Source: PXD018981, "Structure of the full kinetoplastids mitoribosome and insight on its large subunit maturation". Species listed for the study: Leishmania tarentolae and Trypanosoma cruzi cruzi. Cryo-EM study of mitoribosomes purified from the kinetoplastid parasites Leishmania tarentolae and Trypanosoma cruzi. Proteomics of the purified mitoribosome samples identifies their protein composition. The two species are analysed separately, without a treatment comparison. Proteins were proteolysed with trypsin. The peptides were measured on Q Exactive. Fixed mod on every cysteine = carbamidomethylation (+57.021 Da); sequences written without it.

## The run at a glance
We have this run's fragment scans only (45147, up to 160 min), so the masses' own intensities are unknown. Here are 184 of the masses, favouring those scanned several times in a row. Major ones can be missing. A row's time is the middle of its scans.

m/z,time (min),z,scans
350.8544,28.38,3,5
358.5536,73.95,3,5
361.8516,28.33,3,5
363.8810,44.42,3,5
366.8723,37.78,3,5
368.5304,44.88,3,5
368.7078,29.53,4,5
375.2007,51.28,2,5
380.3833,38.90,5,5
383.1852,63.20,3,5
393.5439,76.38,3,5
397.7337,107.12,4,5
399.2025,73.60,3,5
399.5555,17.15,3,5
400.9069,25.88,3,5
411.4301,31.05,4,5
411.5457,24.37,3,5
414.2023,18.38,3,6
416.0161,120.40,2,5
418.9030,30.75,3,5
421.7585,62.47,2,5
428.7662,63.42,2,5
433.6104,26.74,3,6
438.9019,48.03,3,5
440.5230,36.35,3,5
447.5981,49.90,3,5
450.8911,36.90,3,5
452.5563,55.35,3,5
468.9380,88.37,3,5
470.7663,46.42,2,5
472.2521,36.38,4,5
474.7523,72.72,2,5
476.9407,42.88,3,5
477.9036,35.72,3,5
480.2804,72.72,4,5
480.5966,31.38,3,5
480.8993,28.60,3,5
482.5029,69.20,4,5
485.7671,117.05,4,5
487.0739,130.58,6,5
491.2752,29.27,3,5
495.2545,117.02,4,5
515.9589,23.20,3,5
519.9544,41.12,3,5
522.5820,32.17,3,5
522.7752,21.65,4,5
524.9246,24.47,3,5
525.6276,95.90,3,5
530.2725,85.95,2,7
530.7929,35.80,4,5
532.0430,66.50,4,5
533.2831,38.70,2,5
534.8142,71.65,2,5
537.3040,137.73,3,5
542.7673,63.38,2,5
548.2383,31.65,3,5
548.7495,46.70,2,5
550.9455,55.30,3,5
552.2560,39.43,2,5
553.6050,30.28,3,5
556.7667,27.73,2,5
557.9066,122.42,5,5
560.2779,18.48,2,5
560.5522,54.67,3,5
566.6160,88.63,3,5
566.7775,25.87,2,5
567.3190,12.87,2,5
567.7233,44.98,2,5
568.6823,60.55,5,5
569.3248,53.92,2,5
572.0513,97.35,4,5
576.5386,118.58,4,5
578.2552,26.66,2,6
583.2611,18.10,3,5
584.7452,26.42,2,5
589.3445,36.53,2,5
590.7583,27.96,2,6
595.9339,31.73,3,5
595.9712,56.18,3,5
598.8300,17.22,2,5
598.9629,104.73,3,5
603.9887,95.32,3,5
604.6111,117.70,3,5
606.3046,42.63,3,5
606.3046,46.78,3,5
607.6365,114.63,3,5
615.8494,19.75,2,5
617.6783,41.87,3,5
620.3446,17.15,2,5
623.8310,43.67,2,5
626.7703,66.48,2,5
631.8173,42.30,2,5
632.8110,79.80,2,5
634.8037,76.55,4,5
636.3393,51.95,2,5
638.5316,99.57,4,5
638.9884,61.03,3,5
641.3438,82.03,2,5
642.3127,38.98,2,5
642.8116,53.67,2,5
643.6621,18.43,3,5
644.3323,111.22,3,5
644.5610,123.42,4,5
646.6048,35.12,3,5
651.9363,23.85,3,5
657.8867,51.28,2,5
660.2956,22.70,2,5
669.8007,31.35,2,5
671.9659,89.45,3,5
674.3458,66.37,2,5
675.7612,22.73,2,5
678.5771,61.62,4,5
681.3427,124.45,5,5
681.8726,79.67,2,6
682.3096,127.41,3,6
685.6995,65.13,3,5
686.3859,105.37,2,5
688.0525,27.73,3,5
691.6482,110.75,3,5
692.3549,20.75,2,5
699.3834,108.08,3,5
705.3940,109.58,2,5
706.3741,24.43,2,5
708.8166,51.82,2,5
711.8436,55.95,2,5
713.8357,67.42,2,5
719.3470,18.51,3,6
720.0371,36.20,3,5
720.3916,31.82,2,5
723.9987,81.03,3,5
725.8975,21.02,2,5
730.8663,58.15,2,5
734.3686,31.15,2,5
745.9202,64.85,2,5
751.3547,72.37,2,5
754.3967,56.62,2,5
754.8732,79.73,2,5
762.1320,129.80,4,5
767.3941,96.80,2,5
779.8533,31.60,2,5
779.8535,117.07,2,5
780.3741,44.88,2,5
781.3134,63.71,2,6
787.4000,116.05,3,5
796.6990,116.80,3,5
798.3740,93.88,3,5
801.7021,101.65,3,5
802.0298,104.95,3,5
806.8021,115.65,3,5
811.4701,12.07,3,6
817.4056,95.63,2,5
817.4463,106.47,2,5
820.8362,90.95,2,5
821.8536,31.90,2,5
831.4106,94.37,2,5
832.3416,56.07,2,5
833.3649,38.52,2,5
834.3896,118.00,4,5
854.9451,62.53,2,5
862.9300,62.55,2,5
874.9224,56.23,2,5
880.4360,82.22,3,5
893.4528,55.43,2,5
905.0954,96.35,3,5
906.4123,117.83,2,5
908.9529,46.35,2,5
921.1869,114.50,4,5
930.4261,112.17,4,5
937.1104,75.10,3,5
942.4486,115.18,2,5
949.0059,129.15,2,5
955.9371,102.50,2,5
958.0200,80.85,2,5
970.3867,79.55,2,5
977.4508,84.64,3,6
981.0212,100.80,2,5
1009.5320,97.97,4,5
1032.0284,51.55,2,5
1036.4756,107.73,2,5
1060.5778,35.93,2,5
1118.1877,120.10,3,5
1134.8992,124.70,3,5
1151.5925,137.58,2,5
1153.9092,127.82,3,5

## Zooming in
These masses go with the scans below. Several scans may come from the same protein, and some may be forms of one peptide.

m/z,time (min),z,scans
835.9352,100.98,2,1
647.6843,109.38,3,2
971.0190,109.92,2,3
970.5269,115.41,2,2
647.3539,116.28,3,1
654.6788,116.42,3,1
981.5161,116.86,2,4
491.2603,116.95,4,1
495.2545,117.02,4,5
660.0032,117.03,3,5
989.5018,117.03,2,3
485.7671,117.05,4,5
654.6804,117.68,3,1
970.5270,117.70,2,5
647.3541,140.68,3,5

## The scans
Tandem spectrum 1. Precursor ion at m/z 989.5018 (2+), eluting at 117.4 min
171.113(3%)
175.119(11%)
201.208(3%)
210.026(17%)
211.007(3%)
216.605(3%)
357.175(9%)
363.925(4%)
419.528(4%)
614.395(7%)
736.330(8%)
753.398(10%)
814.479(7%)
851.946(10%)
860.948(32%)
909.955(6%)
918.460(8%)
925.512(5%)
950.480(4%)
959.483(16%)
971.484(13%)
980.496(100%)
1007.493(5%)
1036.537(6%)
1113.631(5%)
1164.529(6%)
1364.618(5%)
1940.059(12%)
Candidates, best first:
1. AADQLAKEGIEAEVINLR plus a calcium ion in place of two protons (+37.947 Da), site not determined (uncertain)
From: Pyruvate dehydrogenase E1 component subunit beta (C3747_20g79, A0A2V2XA32, Trypanosoma cruzi), if the peptide is right
Annotation:
  175.119 y1
  614.395 y5
  814.479 y7
  1113.631 y10
  918.460 y16^2
  736.330 b7
  1164.529 b11
  1364.618 b13
  925.512 y8-H2O
  909.955 y16-NH3^2
  980.496 parent-H2O^2
  171.113 int GI

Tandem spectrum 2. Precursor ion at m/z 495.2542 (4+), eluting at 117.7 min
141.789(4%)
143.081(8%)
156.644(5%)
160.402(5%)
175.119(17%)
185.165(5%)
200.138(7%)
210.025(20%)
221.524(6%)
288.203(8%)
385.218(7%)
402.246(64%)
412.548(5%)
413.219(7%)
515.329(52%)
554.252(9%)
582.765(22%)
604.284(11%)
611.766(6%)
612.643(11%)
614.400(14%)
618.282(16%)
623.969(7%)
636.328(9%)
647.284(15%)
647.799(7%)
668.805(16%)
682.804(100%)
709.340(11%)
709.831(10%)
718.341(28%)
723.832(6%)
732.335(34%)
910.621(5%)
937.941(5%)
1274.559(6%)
Candidates, best first:
1. AADQLAKEGIEAEVINLR with a calcium ion in place of two protons (+37.947 Da); the site is not settled (probable)
From: Pyruvate dehydrogenase E1 component subunit beta (C3747_20g79, A0A2V2XA32, Trypanosoma cruzi)
Annotation:
  175.119 y1
  288.203 y2
  402.246 y3
  515.329 y4
  614.400 y5
  612.643 y16^3
  636.328 y17^3
  143.081 b2
  582.765 b11^2
  618.282 b12^2
  682.804 b13^2
  732.335 b14^2
  385.218 y3-NH3
  723.832 b14-NH3^2
  200.138 int AK

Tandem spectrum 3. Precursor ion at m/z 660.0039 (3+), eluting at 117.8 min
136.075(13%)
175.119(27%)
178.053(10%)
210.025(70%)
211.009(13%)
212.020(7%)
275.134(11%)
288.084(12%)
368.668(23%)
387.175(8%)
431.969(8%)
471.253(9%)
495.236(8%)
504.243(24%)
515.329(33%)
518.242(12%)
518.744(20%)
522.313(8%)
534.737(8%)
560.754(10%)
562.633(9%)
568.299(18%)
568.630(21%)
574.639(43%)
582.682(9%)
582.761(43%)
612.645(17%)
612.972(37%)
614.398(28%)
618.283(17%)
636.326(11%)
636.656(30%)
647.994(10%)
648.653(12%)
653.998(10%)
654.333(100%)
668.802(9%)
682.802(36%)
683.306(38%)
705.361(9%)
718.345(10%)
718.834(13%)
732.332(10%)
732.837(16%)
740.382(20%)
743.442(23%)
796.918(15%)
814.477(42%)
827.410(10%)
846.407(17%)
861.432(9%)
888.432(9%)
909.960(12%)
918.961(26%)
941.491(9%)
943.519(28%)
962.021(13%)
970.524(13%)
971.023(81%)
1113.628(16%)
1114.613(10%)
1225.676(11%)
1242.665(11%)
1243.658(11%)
Candidates, best first: none found

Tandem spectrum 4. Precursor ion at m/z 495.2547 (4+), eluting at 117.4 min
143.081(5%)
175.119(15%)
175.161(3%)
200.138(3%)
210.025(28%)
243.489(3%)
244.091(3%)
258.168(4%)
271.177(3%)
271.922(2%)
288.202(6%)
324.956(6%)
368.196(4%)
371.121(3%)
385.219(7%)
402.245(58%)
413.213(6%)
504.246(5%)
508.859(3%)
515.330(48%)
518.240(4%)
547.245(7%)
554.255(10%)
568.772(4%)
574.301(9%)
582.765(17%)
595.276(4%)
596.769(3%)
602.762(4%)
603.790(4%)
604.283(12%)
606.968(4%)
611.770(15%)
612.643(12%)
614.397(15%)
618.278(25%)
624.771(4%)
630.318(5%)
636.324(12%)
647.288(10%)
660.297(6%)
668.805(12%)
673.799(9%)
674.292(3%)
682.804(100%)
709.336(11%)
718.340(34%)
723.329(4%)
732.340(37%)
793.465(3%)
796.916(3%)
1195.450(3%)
The same precursor as scan 2 and at about the same time. A modification may sit on another residue here, which would move the fragments between the two sites. Recurring here: scan 2's b14^2, y1, y2, y3, y4, y5, y16^3 and y17^3.
Candidates, best first:
1. AADQLAKEGIEAEVINLR, carrying a calcium ion in place of two protons (+37.947 Da) at an undetermined site (probable)
From: Pyruvate dehydrogenase E1 component subunit beta (C3747_20g79, A0A2V2XA32, Trypanosoma cruzi)
Annotation:
  175.119 y1
  288.202 y2
  402.245 y3
  515.330 y4
  258.168 y4^2
  614.397 y5
  796.916 y14^2
  574.301 y15^3
  612.643 y16^3
  636.324 y17^3
  143.081 b2
  518.240 b10^2
  582.765 b11^2
  618.278 b12^2
  682.804 b13^2
  732.340 b14^2
  271.177 y2-NH3
  385.219 y3-NH3
  673.799 b13-H2O^2
  674.292 b13-NH3^2
  723.329 b14-H2O^2
  200.138 int AK
  244.091 int DQ

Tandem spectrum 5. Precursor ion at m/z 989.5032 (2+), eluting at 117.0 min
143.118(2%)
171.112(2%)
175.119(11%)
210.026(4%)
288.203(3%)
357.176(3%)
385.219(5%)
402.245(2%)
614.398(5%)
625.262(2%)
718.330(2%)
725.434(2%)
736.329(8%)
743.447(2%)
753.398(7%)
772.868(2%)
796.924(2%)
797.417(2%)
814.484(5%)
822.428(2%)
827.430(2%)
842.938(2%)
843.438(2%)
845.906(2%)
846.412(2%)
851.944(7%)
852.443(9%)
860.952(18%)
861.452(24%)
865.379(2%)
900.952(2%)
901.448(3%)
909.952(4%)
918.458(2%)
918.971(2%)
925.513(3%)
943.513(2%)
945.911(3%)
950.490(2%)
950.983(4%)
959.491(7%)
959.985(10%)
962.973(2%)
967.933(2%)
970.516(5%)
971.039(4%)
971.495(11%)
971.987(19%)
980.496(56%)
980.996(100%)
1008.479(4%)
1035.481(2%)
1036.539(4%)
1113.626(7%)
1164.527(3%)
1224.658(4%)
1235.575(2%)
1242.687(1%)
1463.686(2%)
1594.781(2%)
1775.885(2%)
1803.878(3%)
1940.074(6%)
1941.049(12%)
Candidates, best first: unknown

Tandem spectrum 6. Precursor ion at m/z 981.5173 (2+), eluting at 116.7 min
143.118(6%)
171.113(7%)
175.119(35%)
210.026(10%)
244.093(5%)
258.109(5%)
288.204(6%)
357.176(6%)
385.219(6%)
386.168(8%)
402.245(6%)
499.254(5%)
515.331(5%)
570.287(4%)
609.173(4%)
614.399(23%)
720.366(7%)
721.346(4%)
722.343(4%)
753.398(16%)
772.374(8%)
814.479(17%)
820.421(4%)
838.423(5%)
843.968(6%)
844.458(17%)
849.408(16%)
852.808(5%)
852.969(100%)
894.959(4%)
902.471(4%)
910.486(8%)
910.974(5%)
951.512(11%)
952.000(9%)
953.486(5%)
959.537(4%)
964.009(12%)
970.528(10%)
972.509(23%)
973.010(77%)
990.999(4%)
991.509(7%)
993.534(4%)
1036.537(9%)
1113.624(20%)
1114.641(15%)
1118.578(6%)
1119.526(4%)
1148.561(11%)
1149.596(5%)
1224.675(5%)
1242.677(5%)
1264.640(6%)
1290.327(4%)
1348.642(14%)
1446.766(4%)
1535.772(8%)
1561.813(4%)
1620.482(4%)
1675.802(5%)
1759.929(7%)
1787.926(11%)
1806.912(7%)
Relative to scan 2, the neutral mass is about 15.97 Da lighter. Shared peaks include scan 2's y1, y2, y3, y4 and y5.
Candidates, best first:
1. AADQLAKEGIEAEVINLR and a sodium ion in place of a proton (+21.982 Da), position not fixed by the fragments (probable)
From: Pyruvate dehydrogenase E1 component subunit beta (C3747_20g79, A0A2V2XA32, Trypanosoma cruzi)
Annotation:
  175.119 y1
  288.204 y2
  402.245 y3
  515.331 y4
  614.399 y5
  814.479 y7
  1113.624 y10
  1264.640 y11
  852.969 y15^2
  910.486 y16^2
  258.109 b3
  386.168 b4
  499.254 b5
  570.287 b6
  849.408 b8
  1148.561 b11
  1348.642 b13
  1787.926 b17
  385.219 y3-NH3
  1446.766 y13-NH3
  843.968 y15-H2O^2
  844.458 y15-NH3^2
  1759.929 a17
  972.509 parent-H2O^2
  973.010 parent-NH3^2
  143.118 int GI-CO
  171.113 int GI
  244.093 int DQ
  357.176 int DQL

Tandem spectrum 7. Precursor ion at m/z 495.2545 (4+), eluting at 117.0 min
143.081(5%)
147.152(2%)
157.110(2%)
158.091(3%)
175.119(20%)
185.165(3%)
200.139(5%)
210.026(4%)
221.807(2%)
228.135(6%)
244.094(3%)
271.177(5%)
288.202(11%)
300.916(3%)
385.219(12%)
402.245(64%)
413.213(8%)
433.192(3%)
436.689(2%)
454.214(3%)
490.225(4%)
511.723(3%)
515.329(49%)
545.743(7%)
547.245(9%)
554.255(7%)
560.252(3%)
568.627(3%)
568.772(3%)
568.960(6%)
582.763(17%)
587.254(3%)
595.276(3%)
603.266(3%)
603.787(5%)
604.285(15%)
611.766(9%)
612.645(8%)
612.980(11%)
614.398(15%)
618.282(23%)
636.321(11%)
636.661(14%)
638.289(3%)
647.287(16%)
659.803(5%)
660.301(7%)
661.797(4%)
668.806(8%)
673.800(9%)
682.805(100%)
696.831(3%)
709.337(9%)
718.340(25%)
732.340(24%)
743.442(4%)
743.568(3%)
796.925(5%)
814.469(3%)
Same precursor as scan 4 and at about the same time. Recurring here: that scan's y1, y2, y3, y4, y5, y14^2, y16^3 and y17^3.
Candidates, best first:
1. AADQLAKEGIEAEVINLR plus a calcium ion in place of two protons (+37.947 Da), site not determined (probable)
From: Pyruvate dehydrogenase E1 component subunit beta (C3747_20g79, A0A2V2XA32, Trypanosoma cruzi)
Annotation:
  175.119 y1
  288.202 y2
  402.245 y3
  515.329 y4
  614.398 y5
  743.442 y6
  814.469 y7
  796.925 y14^2
  612.645 y16^3
  636.321 y17^3
  143.081 b2
  433.192 b8^2
  582.763 b11^2
  618.282 b12^2
  682.805 b13^2
  732.340 b14^2
  157.110 y1-H2O
  158.091 y1-NH3
  271.177 y2-NH3
  385.219 y3-NH3
  673.800 b13-H2O^2
  200.139 int AK
  228.135 int IN
  244.094 int DQ
  612.980 y16^3 isotope
  636.661 y17^3 isotope

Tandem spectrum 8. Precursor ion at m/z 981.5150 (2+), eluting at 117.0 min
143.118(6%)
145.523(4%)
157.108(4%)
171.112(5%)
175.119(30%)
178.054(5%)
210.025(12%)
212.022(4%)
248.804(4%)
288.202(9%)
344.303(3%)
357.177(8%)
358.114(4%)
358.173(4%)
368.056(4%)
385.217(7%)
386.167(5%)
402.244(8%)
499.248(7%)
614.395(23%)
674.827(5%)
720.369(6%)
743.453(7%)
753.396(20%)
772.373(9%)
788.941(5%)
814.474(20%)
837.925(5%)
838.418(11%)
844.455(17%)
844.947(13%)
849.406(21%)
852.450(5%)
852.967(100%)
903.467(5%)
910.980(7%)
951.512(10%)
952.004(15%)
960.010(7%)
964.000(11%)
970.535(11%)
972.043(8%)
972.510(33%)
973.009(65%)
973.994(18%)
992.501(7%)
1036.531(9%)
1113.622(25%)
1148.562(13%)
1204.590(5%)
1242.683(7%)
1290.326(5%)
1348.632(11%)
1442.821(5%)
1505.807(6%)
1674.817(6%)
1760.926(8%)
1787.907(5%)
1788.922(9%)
Candidates, best first: not identified

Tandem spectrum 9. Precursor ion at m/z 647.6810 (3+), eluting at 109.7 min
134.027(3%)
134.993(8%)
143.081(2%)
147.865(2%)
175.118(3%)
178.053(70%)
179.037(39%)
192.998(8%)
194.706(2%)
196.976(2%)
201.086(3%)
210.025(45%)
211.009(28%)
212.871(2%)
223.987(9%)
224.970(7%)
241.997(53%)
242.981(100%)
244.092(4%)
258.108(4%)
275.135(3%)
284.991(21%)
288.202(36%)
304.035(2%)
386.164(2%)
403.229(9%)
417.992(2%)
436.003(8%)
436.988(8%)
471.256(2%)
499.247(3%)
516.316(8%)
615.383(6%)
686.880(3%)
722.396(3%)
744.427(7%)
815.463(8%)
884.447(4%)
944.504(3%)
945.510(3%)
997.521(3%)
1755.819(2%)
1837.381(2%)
Against scan 6, the neutral mass is about 21.00 Da lighter. Recurring here: scan 6's b3, b4, b5, y1 and y2.
Candidates, best first:
1. AADQLAKEGIEAEVIN(deam)LR (secure)
From: Pyruvate dehydrogenase E1 component subunit beta (C3747_20g79, A0A2V2XA32, Trypanosoma cruzi)
Annotation:
  175.118 y1
  288.202 y2
  403.229 y3
  516.316 y4
  615.383 y5
  744.427 y6
  815.463 y7
  944.504 y8
  143.081 b2
  258.108 b3
  386.164 b4
  499.247 b5
  884.447 b9
  997.521 b10
  471.256 a5
  945.510 y8 isotope

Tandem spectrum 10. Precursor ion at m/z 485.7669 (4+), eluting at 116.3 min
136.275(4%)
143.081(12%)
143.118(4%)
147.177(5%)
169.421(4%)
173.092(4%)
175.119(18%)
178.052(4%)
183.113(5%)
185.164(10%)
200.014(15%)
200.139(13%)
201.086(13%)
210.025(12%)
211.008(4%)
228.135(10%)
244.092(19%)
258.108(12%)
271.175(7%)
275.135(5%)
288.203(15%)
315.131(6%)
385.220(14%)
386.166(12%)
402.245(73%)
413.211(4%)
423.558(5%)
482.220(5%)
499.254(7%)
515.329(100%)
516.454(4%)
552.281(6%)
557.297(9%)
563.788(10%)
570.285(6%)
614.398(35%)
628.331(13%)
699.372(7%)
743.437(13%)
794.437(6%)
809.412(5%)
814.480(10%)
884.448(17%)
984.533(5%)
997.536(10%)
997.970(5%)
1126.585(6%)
Compared with scan 9, the neutral mass is about 0.98 Da lighter. Recurring here: scan 9's b2, b3, b4, b5, b9, b10, y1 and y2. Moved by the same mass: that scan's y3 to 402.245, y4 to 515.329, y5 to 614.398, y6 to 743.437, y7 to 814.480.
Candidates, best first:
1. AADQLAKEGIEAEVINLR (secure)
From: Pyruvate dehydrogenase E1 component subunit beta (C3747_20g79, A0A2V2XA32, Trypanosoma cruzi)
Annotation:
  175.119 y1
  288.203 y2
  402.245 y3
  515.329 y4
  614.398 y5
  743.437 y6
  814.480 y7
  143.081 b2
  258.108 b3
  386.166 b4
  499.254 b5
  570.285 b6
  884.448 b9
  997.536 b10
  1126.585 b11
  563.788 b11^2
  271.175 y2-NH3
  385.220 y3-NH3
  482.220 b5-NH3
  552.281 b6-H2O
  809.412 b8-H2O
  173.092 int EA-CO
  200.139 int AK
  201.086 int EA
  228.135 int IN
  244.092 int DQ
  315.131 int ADQ

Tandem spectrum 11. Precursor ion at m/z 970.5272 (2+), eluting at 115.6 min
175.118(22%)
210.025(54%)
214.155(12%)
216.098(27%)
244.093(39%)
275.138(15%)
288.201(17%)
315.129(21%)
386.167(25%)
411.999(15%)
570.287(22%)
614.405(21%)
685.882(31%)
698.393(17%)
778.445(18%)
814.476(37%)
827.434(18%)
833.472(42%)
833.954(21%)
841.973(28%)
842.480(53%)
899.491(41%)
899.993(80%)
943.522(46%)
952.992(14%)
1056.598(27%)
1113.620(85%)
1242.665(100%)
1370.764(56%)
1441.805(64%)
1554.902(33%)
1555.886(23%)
Same neutral mass as scan 10, at another charge. Recurring here: scan 10's b4, b6, y1, y2, y5 and y7.
Candidates, best first:
1. AADQLAKEGIEAEVINLR (secure)
From: Pyruvate dehydrogenase E1 component subunit beta (C3747_20g79, A0A2V2XA32, Trypanosoma cruzi)
Annotation:
  175.118 y1
  288.201 y2
  614.405 y5
  814.476 y7
  943.522 y8
  1056.598 y9
  1113.620 y10
  1242.665 y11
  1370.764 y12
  685.882 y12^2
  1441.805 y13
  1554.902 y14
  841.973 y15^2
  899.491 y16^2
  386.167 b4
  570.287 b6
  698.393 b7
  827.434 b8
  833.472 y15-NH3^2
  216.098 int DQ-CO
  244.093 int DQ
  315.129 int ADQ
  842.480 y15^2 isotope
  899.993 y16^2 isotope

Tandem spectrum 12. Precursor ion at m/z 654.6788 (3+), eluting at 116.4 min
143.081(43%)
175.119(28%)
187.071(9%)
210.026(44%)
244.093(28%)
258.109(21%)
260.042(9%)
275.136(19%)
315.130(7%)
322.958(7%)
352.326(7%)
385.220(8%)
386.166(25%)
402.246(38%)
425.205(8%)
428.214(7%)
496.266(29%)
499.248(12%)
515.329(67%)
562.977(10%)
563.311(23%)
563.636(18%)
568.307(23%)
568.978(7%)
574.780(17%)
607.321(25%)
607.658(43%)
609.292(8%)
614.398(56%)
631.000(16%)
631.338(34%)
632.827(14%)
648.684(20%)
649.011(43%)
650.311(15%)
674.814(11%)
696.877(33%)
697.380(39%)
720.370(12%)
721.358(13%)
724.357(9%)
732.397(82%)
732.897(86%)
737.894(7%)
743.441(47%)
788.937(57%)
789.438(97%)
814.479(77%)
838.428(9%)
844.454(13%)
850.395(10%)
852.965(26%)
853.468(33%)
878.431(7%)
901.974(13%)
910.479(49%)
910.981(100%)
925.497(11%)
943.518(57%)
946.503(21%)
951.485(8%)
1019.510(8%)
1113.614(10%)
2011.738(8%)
The same neutral mass as scan 6, in a different charge state and at about the same time. Shared peaks include that scan's y1, y3, y4, y5, y7, y10, y15^2 and y16^2.
Candidates, best first:
1. AADQLAKEGIEAEVINLR with a sodium ion in place of a proton (+21.982 Da); the site is not settled (probable)
From: Pyruvate dehydrogenase E1 component subunit beta (C3747_20g79, A0A2V2XA32, Trypanosoma cruzi)
Annotation:
  175.119 y1
  402.246 y3
  515.329 y4
  614.398 y5
  743.441 y6
  814.479 y7
  943.518 y8
  1113.614 y10
  632.827 y11^2
  696.877 y12^2
  732.397 y13^2
  788.937 y14^2
  852.965 y15^2
  568.978 y15^3
  910.479 y16^2
  607.321 y16^3
  631.000 y17^3
  143.081 b2
  258.109 b3
  386.166 b4
  499.248 b5
  425.205 b8^2
  1019.510 b10
  574.780 b11^2
  674.814 b13^2
  724.357 b14^2
  385.220 y3-NH3
  844.454 y15-NH3^2
  901.974 y16-NH3^2
  648.684 parent-H2O^3
  649.011 parent-NH3^3
  187.071 int AD
  244.093 int DQ
  315.130 int ADQ
  428.214 int ADQL
  607.658 y16^3 isotope
  631.338 y17^3 isotope
  697.380 y12^2 isotope
  732.897 y13^2 isotope
  789.438 y14^2 isotope
  853.468 y15^2 isotope
  910.981 y16^2 isotope

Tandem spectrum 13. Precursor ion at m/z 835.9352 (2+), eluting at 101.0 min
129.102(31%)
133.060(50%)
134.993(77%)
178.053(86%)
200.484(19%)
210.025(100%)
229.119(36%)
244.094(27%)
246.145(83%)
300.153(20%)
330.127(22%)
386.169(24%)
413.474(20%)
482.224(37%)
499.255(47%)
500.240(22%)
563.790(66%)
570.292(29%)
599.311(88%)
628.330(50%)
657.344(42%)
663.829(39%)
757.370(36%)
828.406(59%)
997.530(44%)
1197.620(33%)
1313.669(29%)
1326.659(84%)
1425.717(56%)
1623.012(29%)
Relative to scan 10, this peptide measures about 269.18 Da lighter. Recurring here: scan 10's b4, b5, b6, b10 and b11^2. Shifted by that mass: scan 10's y3 to 133.060 (y1 here), y4 to 246.145 (y2 here).
Candidates, best first:
1. AADQLAKEGIEAEVIN (secure)
From: Pyruvate dehydrogenase E1 component subunit beta (C3747_20g79, A0A2V2XA32, Trypanosoma cruzi)
Annotation:
  133.060 y1
  246.145 y2
  386.169 b4
  499.255 b5
  570.292 b6
  997.530 b10
  563.790 b11^2
  1197.620 b12
  599.311 b12^2
  1326.659 b13
  663.829 b13^2
  1425.717 b14
  229.119 y2-NH3
  482.224 b5-NH3
  244.094 int DQ
  300.153 int EGI
  330.127 int EAE

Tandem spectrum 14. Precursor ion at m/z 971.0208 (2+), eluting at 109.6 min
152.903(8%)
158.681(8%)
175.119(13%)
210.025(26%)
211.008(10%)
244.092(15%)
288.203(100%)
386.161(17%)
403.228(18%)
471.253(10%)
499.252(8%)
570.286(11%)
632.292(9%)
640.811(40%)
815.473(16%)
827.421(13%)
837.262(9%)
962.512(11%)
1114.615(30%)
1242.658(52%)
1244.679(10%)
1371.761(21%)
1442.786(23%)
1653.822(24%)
The same neutral mass as scan 9, at another charge and at about the same time. The peaks in common include that scan's b4, b5, y1, y2, y3 and y7.
Candidates, best first:
1. AADQLAKEGIEAEVIN(deam)LR (probable)
From: Pyruvate dehydrogenase E1 component subunit beta (C3747_20g79, A0A2V2XA32, Trypanosoma cruzi)
Annotation:
  175.119 y1
  288.203 y2
  403.228 y3
  815.473 y7
  1114.615 y10
  1371.761 y12
  1442.786 y13
  386.161 b4
  499.252 b5
  570.286 b6
  827.421 b8
  1653.822 b16
  471.253 a5
  962.512 parent-NH3^2
  244.092 int DQ

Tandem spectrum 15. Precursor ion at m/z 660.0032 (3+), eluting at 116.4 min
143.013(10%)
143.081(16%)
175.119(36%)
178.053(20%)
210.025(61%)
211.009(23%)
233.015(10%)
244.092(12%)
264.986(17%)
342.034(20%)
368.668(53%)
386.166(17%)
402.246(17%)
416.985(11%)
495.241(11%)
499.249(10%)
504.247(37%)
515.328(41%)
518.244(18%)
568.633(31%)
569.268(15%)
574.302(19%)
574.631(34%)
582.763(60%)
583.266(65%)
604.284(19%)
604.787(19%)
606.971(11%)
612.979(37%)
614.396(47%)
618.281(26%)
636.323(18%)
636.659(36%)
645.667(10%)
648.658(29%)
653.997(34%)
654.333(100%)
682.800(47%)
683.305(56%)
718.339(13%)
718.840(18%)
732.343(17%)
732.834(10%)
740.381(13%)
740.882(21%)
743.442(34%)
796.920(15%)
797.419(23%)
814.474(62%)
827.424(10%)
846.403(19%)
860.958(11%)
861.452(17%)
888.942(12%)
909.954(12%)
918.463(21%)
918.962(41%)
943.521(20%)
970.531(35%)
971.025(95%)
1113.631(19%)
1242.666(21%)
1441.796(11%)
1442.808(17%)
The same neutral mass and time as scan 7, whose b14^2, y3, y4, y5, y6, y7, y14^2 and y17^3 recur. So it is probably the same peptide, although on its own this scan gives no match.
Candidates, best first: none found

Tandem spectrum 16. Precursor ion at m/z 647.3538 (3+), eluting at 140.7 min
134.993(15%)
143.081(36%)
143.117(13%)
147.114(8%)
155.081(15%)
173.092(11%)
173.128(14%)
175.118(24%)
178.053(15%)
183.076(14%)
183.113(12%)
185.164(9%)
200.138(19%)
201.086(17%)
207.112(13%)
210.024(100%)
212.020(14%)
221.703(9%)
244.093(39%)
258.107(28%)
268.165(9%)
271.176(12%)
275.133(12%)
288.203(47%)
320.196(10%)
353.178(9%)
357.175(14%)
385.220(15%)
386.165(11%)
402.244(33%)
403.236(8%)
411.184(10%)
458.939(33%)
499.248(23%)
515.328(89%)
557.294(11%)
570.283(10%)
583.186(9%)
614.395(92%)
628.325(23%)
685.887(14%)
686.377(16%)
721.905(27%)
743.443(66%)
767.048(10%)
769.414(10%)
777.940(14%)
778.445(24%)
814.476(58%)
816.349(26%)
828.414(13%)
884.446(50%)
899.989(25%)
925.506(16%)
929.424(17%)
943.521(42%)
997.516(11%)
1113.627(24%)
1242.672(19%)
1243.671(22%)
Same neutral mass as scan 11, at another charge, but 25 min later. Shared peaks include scan 11's y1, y2, y5, y7, y8, y10, y11 and y12^2.
Candidates, best first:
1. AADQLAKEGIEAEVINLR (secure)
From: Pyruvate dehydrogenase E1 component subunit beta (C3747_20g79, A0A2V2XA32, Trypanosoma cruzi)
Annotation:
  175.118 y1
  288.203 y2
  402.244 y3
  515.328 y4
  614.395 y5
  743.443 y6
  814.476 y7
  943.521 y8
  1113.627 y10
  1242.672 y11
  685.887 y12^2
  777.940 y14^2
  143.081 b2
  258.107 b3
  386.165 b4
  499.248 b5
  570.283 b6
  884.446 b9
  997.516 b10
  271.176 y2-NH3
  385.220 y3-NH3
  925.506 y8-H2O
  173.092 int EA-CO
  183.076 int EA-H2O
  200.138 int AK
  201.086 int EA
  244.093 int DQ
  357.175 int DQL
  778.445 y14^2 isotope
  1243.671 y11 isotope

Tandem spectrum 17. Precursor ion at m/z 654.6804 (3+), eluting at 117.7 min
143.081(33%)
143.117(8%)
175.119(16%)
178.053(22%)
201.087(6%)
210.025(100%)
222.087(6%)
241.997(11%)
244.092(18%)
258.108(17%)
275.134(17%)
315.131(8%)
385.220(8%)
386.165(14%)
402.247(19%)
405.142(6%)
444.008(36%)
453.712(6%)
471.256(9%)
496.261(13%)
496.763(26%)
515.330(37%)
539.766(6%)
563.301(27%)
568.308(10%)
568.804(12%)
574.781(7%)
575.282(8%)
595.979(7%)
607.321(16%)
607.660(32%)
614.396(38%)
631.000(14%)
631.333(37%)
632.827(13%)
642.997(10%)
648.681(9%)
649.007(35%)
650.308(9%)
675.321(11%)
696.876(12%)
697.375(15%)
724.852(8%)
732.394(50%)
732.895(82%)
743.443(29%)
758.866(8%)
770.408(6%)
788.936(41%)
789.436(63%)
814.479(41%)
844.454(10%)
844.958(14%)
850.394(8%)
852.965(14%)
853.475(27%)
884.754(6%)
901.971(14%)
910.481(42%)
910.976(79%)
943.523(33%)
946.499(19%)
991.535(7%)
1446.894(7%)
Same neutral mass as scan 6, at another charge. The peaks in common include scan 6's b4, y1, y3, y4, y5, y7, y15^2 and y16^2.
Candidates, best first:
1. AADQLAKEGIEAEVINLR + a sodium ion in place of a proton (+21.982 Da) (site open) (probable)
From: Pyruvate dehydrogenase E1 component subunit beta (C3747_20g79, A0A2V2XA32, Trypanosoma cruzi)
Annotation:
  175.119 y1
  402.247 y3
  515.330 y4
  614.396 y5
  743.443 y6
  814.479 y7
  943.523 y8
  632.827 y11^2
  696.876 y12^2
  732.394 y13^2
  788.936 y14^2
  852.965 y15^2
  910.481 y16^2
  607.321 y16^3
  631.000 y17^3
  143.081 b2
  258.108 b3
  386.165 b4
  453.712 b9^2
  574.781 b11^2
  385.220 y3-NH3
  844.454 y15-NH3^2
  901.971 y16-NH3^2
  648.681 parent-H2O^3
  649.007 parent-NH3^3
  315.131 int ADQ
  575.282 b11^2 isotope
  607.660 y16^3 isotope
  697.375 y12^2 isotope
  732.895 y13^2 isotope
  789.436 y14^2 isotope
  844.958 y15-NH3^2 isotope
  853.475 y15^2 isotope
  910.976 y16^2 isotope

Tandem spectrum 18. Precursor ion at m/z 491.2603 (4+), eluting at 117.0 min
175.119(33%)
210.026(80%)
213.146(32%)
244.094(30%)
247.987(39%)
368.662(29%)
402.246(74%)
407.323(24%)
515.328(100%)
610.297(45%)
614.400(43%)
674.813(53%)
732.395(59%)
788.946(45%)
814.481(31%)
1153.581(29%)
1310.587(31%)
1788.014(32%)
Candidates, best first:
1. AADQLAKEGIEAEVINLR, carrying a sodium ion in place of a proton (+21.982 Da) at an undetermined site (uncertain)
From: Pyruvate dehydrogenase E1 component subunit beta (C3747_20g79, A0A2V2XA32, Trypanosoma cruzi), if the peptide is right
Annotation:
  175.119 y1
  402.246 y3
  515.328 y4
  614.400 y5
  814.481 y7
  732.395 y13^2
  788.946 y14^2
  610.297 b12^2
  674.813 b13^2
  244.094 int DQ

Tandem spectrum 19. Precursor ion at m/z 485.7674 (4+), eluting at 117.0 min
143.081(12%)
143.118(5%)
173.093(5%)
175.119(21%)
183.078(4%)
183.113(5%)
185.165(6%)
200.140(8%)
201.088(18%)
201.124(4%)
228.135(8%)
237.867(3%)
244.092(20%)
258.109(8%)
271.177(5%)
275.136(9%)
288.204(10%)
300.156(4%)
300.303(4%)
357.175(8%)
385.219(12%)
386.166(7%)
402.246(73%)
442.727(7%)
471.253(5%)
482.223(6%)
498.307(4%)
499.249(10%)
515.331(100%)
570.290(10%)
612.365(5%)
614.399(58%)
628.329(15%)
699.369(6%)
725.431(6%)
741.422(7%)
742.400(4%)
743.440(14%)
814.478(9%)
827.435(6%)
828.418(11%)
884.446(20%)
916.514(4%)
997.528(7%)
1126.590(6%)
The same neutral mass as scan 11, at another charge. The peaks in common include that scan's b4, b6, b8, y1, y2, y5 and y7.
Candidates, best first:
1. AADQLAKEGIEAEVINLR (secure)
From: Pyruvate dehydrogenase E1 component subunit beta (C3747_20g79, A0A2V2XA32, Trypanosoma cruzi)
Annotation:
  175.119 y1
  288.204 y2
  402.246 y3
  515.331 y4
  614.399 y5
  743.440 y6
  814.478 y7
  143.081 b2
  258.109 b3
  386.166 b4
  499.249 b5
  570.290 b6
  827.435 b8
  884.446 b9
  442.727 b9^2
  997.528 b10
  271.177 y2-NH3
  385.219 y3-NH3
  498.307 y4-NH3
  725.431 y6-H2O
  482.223 b5-NH3
  471.253 a5
  173.093 int EA-CO
  183.078 int EA-H2O
  200.140 int AK
  201.088 int EA
  228.135 int IN
  244.092 int DQ
  300.156 int EGI
  357.175 int DQL

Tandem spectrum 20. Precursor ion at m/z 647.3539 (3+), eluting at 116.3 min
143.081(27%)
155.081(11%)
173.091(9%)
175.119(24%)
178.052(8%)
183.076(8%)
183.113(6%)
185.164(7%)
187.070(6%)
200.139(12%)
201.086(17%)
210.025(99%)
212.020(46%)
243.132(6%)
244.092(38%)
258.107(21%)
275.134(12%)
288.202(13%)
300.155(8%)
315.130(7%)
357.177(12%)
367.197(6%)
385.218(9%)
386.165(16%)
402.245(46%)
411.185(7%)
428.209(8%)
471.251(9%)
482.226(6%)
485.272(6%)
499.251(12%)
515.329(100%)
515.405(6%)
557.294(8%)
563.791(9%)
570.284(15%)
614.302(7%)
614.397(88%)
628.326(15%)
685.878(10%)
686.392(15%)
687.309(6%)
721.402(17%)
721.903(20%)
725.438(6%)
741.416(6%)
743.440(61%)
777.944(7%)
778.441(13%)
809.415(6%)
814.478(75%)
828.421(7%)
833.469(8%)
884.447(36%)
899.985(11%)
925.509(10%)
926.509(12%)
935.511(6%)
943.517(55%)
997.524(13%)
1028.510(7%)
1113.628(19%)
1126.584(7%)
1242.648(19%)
Same neutral mass as scan 11, at another charge. Recurring here: that scan's b6, y1, y2, y5, y7, y8, y10 and y12^2.
Candidates, best first:
1. AADQLAKEGIEAEVINLR (secure)
From: Pyruvate dehydrogenase E1 component subunit beta (C3747_20g79, A0A2V2XA32, Trypanosoma cruzi)
Annotation:
  175.119 y1
  288.202 y2
  402.245 y3
  515.329 y4
  614.397 y5
  743.440 y6
  814.478 y7
  943.517 y8
  1113.628 y10
  685.878 y12^2
  721.402 y13^2
  777.944 y14^2
  143.081 b2
  258.107 b3
  386.165 b4
  499.251 b5
  570.284 b6
  884.447 b9
  997.524 b10
  1126.584 b11
  563.791 b11^2
  385.218 y3-NH3
  725.438 y6-H2O
  925.509 y8-H2O
  833.469 y15-NH3^2
  482.226 b5-NH3
  809.415 b8-H2O
  173.091 int EA-CO
  183.076 int EA-H2O
  187.070 int AD
  200.139 int AK
  201.086 int EA
  243.132 int IE
  244.092 int DQ
  300.155 int EGI
  315.130 int ADQ
  357.177 int DQL
  721.903 y13^2 isotope
  778.441 y14^2 isotope
  926.509 y8-H2O isotope

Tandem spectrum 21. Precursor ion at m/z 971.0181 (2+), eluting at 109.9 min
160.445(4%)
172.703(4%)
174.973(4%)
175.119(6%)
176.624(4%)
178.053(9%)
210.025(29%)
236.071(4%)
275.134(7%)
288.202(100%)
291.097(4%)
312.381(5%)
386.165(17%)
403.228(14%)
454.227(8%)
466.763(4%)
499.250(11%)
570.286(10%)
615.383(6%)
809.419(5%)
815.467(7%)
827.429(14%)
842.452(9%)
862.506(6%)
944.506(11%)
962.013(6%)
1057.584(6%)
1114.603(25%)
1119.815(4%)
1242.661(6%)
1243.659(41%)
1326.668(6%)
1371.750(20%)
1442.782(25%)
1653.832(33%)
The same neutral mass as scan 9, in a different charge state and at about the same time. Shared peaks include that scan's b4, b5, y1, y2, y3, y5, y7 and y8.
Candidates, best first:
1. AADQLAKEGIEAEVIN(deam)LR (secure)
From: Pyruvate dehydrogenase E1 component subunit beta (C3747_20g79, A0A2V2XA32, Trypanosoma cruzi)
Annotation:
  175.119 y1
  288.202 y2
  403.228 y3
  615.383 y5
  815.467 y7
  944.506 y8
  1057.584 y9
  1114.603 y10
  1243.659 y11
  1371.750 y12
  1442.782 y13
  842.452 y15^2
  386.165 b4
  499.250 b5
  570.286 b6
  827.429 b8
  1326.668 b13
  1653.832 b16
  809.419 b8-H2O
  962.013 parent-H2O^2

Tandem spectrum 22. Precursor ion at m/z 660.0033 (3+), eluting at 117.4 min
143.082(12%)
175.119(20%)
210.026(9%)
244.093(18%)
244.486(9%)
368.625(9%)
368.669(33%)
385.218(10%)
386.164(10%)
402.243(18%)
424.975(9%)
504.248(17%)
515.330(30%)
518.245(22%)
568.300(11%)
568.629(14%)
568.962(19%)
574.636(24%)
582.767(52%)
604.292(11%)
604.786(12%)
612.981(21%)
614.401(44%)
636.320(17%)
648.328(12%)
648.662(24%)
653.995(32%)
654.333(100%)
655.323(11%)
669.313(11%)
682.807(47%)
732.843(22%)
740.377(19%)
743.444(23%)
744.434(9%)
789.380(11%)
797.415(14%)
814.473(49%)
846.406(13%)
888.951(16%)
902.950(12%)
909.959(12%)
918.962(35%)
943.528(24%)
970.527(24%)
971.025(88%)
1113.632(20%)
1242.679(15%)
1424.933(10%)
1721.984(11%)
Same neutral mass and time as scan 2, whose b2, b11^2, b13^2, y3, y4, y5 and y17^3 recur. So this is probably the same peptide, though this scan can't settle it alone.
Candidates, best first: no peptide assigned

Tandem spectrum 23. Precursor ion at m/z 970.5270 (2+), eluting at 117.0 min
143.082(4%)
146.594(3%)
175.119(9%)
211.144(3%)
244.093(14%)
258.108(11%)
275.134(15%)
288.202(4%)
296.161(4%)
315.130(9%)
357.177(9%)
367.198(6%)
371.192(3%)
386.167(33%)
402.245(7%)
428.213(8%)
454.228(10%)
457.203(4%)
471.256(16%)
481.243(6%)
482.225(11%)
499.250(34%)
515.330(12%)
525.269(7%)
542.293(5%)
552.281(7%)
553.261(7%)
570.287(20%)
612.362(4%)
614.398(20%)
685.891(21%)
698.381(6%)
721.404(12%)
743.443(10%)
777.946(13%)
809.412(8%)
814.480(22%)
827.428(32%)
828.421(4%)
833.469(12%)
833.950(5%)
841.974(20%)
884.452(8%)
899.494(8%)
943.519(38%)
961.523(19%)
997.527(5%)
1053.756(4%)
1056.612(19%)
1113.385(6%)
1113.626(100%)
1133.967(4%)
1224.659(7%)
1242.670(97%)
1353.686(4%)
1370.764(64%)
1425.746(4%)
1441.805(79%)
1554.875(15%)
The same neutral mass as scan 16, in a different charge state, but 24 min earlier. The peaks in common include that scan's y5, y6, y7, y8, y10, y11, y12^2 and y14^2.
Candidates, best first:
1. AADQLAKEGIEAEVINLR (secure)
From: Pyruvate dehydrogenase E1 component subunit beta (C3747_20g79, A0A2V2XA32, Trypanosoma cruzi)
Annotation:
  175.119 y1
  288.202 y2
  402.245 y3
  515.330 y4
  614.398 y5
  743.443 y6
  814.480 y7
  943.519 y8
  1056.612 y9
  1113.626 y10
  1242.670 y11
  1370.764 y12
  685.891 y12^2
  1441.805 y13
  721.404 y13^2
  1554.875 y14
  777.946 y14^2
  841.974 y15^2
  899.494 y16^2
  143.082 b2
  258.108 b3
  386.167 b4
  499.250 b5
  570.287 b6
  698.381 b7
  827.428 b8
  884.452 b9
  997.527 b10
  1224.659 y11-H2O
  833.469 y15-NH3^2
  481.243 b5-H2O
  482.225 b5-NH3
  552.281 b6-H2O
  553.261 b6-NH3
  809.412 b8-H2O
  471.256 a5
  542.293 a6
  961.523 parent-H2O^2
  244.093 int DQ
  315.130 int ADQ
  357.177 int DQL
  371.192 int GIEA
  428.213 int ADQL

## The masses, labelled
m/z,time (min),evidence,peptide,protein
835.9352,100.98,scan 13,AADQLAKEGIEAEVIN,Pyruvate dehydrogenase E1 component subunit beta (A0A2V2XA32)
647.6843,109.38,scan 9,AADQLAKEGIEAEVIN(deam)LR,Pyruvate dehydrogenase E1 component subunit beta (A0A2V2XA32)
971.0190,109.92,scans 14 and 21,AADQLAKEGIEAEVIN(deam)LR,Pyruvate dehydrogenase E1 component subunit beta (A0A2V2XA32)
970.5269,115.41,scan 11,AADQLAKEGIEAEVINLR,Pyruvate dehydrogenase E1 component subunit beta (A0A2V2XA32)
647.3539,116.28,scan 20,AADQLAKEGIEAEVINLR,Pyruvate dehydrogenase E1 component subunit beta (A0A2V2XA32)
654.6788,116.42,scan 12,"AADQLAKEGIEAEVINLR plus a sodium ion in place of a proton (+21.982 Da), site not determined",Pyruvate dehydrogenase E1 component subunit beta (A0A2V2XA32)
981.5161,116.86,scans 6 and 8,AADQLAKEGIEAEVINLR with a sodium ion in place of a proton (+21.982 Da) (unlocalised),Pyruvate dehydrogenase E1 component subunit beta (A0A2V2XA32)
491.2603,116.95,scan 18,AADQLAKEGIEAEVINLR + a sodium ion in place of a proton (+21.982 Da) (site open) (only a guess),"Pyruvate dehydrogenase E1 component subunit beta (A0A2V2XA32), if the peptide is right"
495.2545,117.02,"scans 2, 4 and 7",AADQLAKEGIEAEVINLR with a calcium ion in place of two protons (+37.947 Da); the site is not settled,Pyruvate dehydrogenase E1 component subunit beta (A0A2V2XA32)
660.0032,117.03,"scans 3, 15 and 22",unknown,-
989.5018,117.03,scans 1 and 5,AADQLAKEGIEAEVINLR with a calcium ion in place of two protons (+37.947 Da) (unlocalised) (only a guess),"Pyruvate dehydrogenase E1 component subunit beta (A0A2V2XA32), if the peptide is right"
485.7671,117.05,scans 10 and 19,AADQLAKEGIEAEVINLR,Pyruvate dehydrogenase E1 component subunit beta (A0A2V2XA32)
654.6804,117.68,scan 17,"AADQLAKEGIEAEVINLR and a sodium ion in place of a proton (+21.982 Da), position not fixed by the fragments",Pyruvate dehydrogenase E1 component subunit beta (A0A2V2XA32)
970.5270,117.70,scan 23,AADQLAKEGIEAEVINLR,Pyruvate dehydrogenase E1 component subunit beta (A0A2V2XA32)
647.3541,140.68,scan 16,AADQLAKEGIEAEVINLR,Pyruvate dehydrogenase E1 component subunit beta (A0A2V2XA32)

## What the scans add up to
- Scans 2, 4, 6, 7, 9, 10, 11, 12, 13, 14, 16, 17, 19, 20, 21 and 23: 2 peptides of Pyruvate dehydrogenase E1 component subunit beta (C3747_20g79, A0A2V2XA32, Trypanosoma cruzi). These scans cover residues 241-258 of its 347 residues. Scans 1 and 18 may belong here too.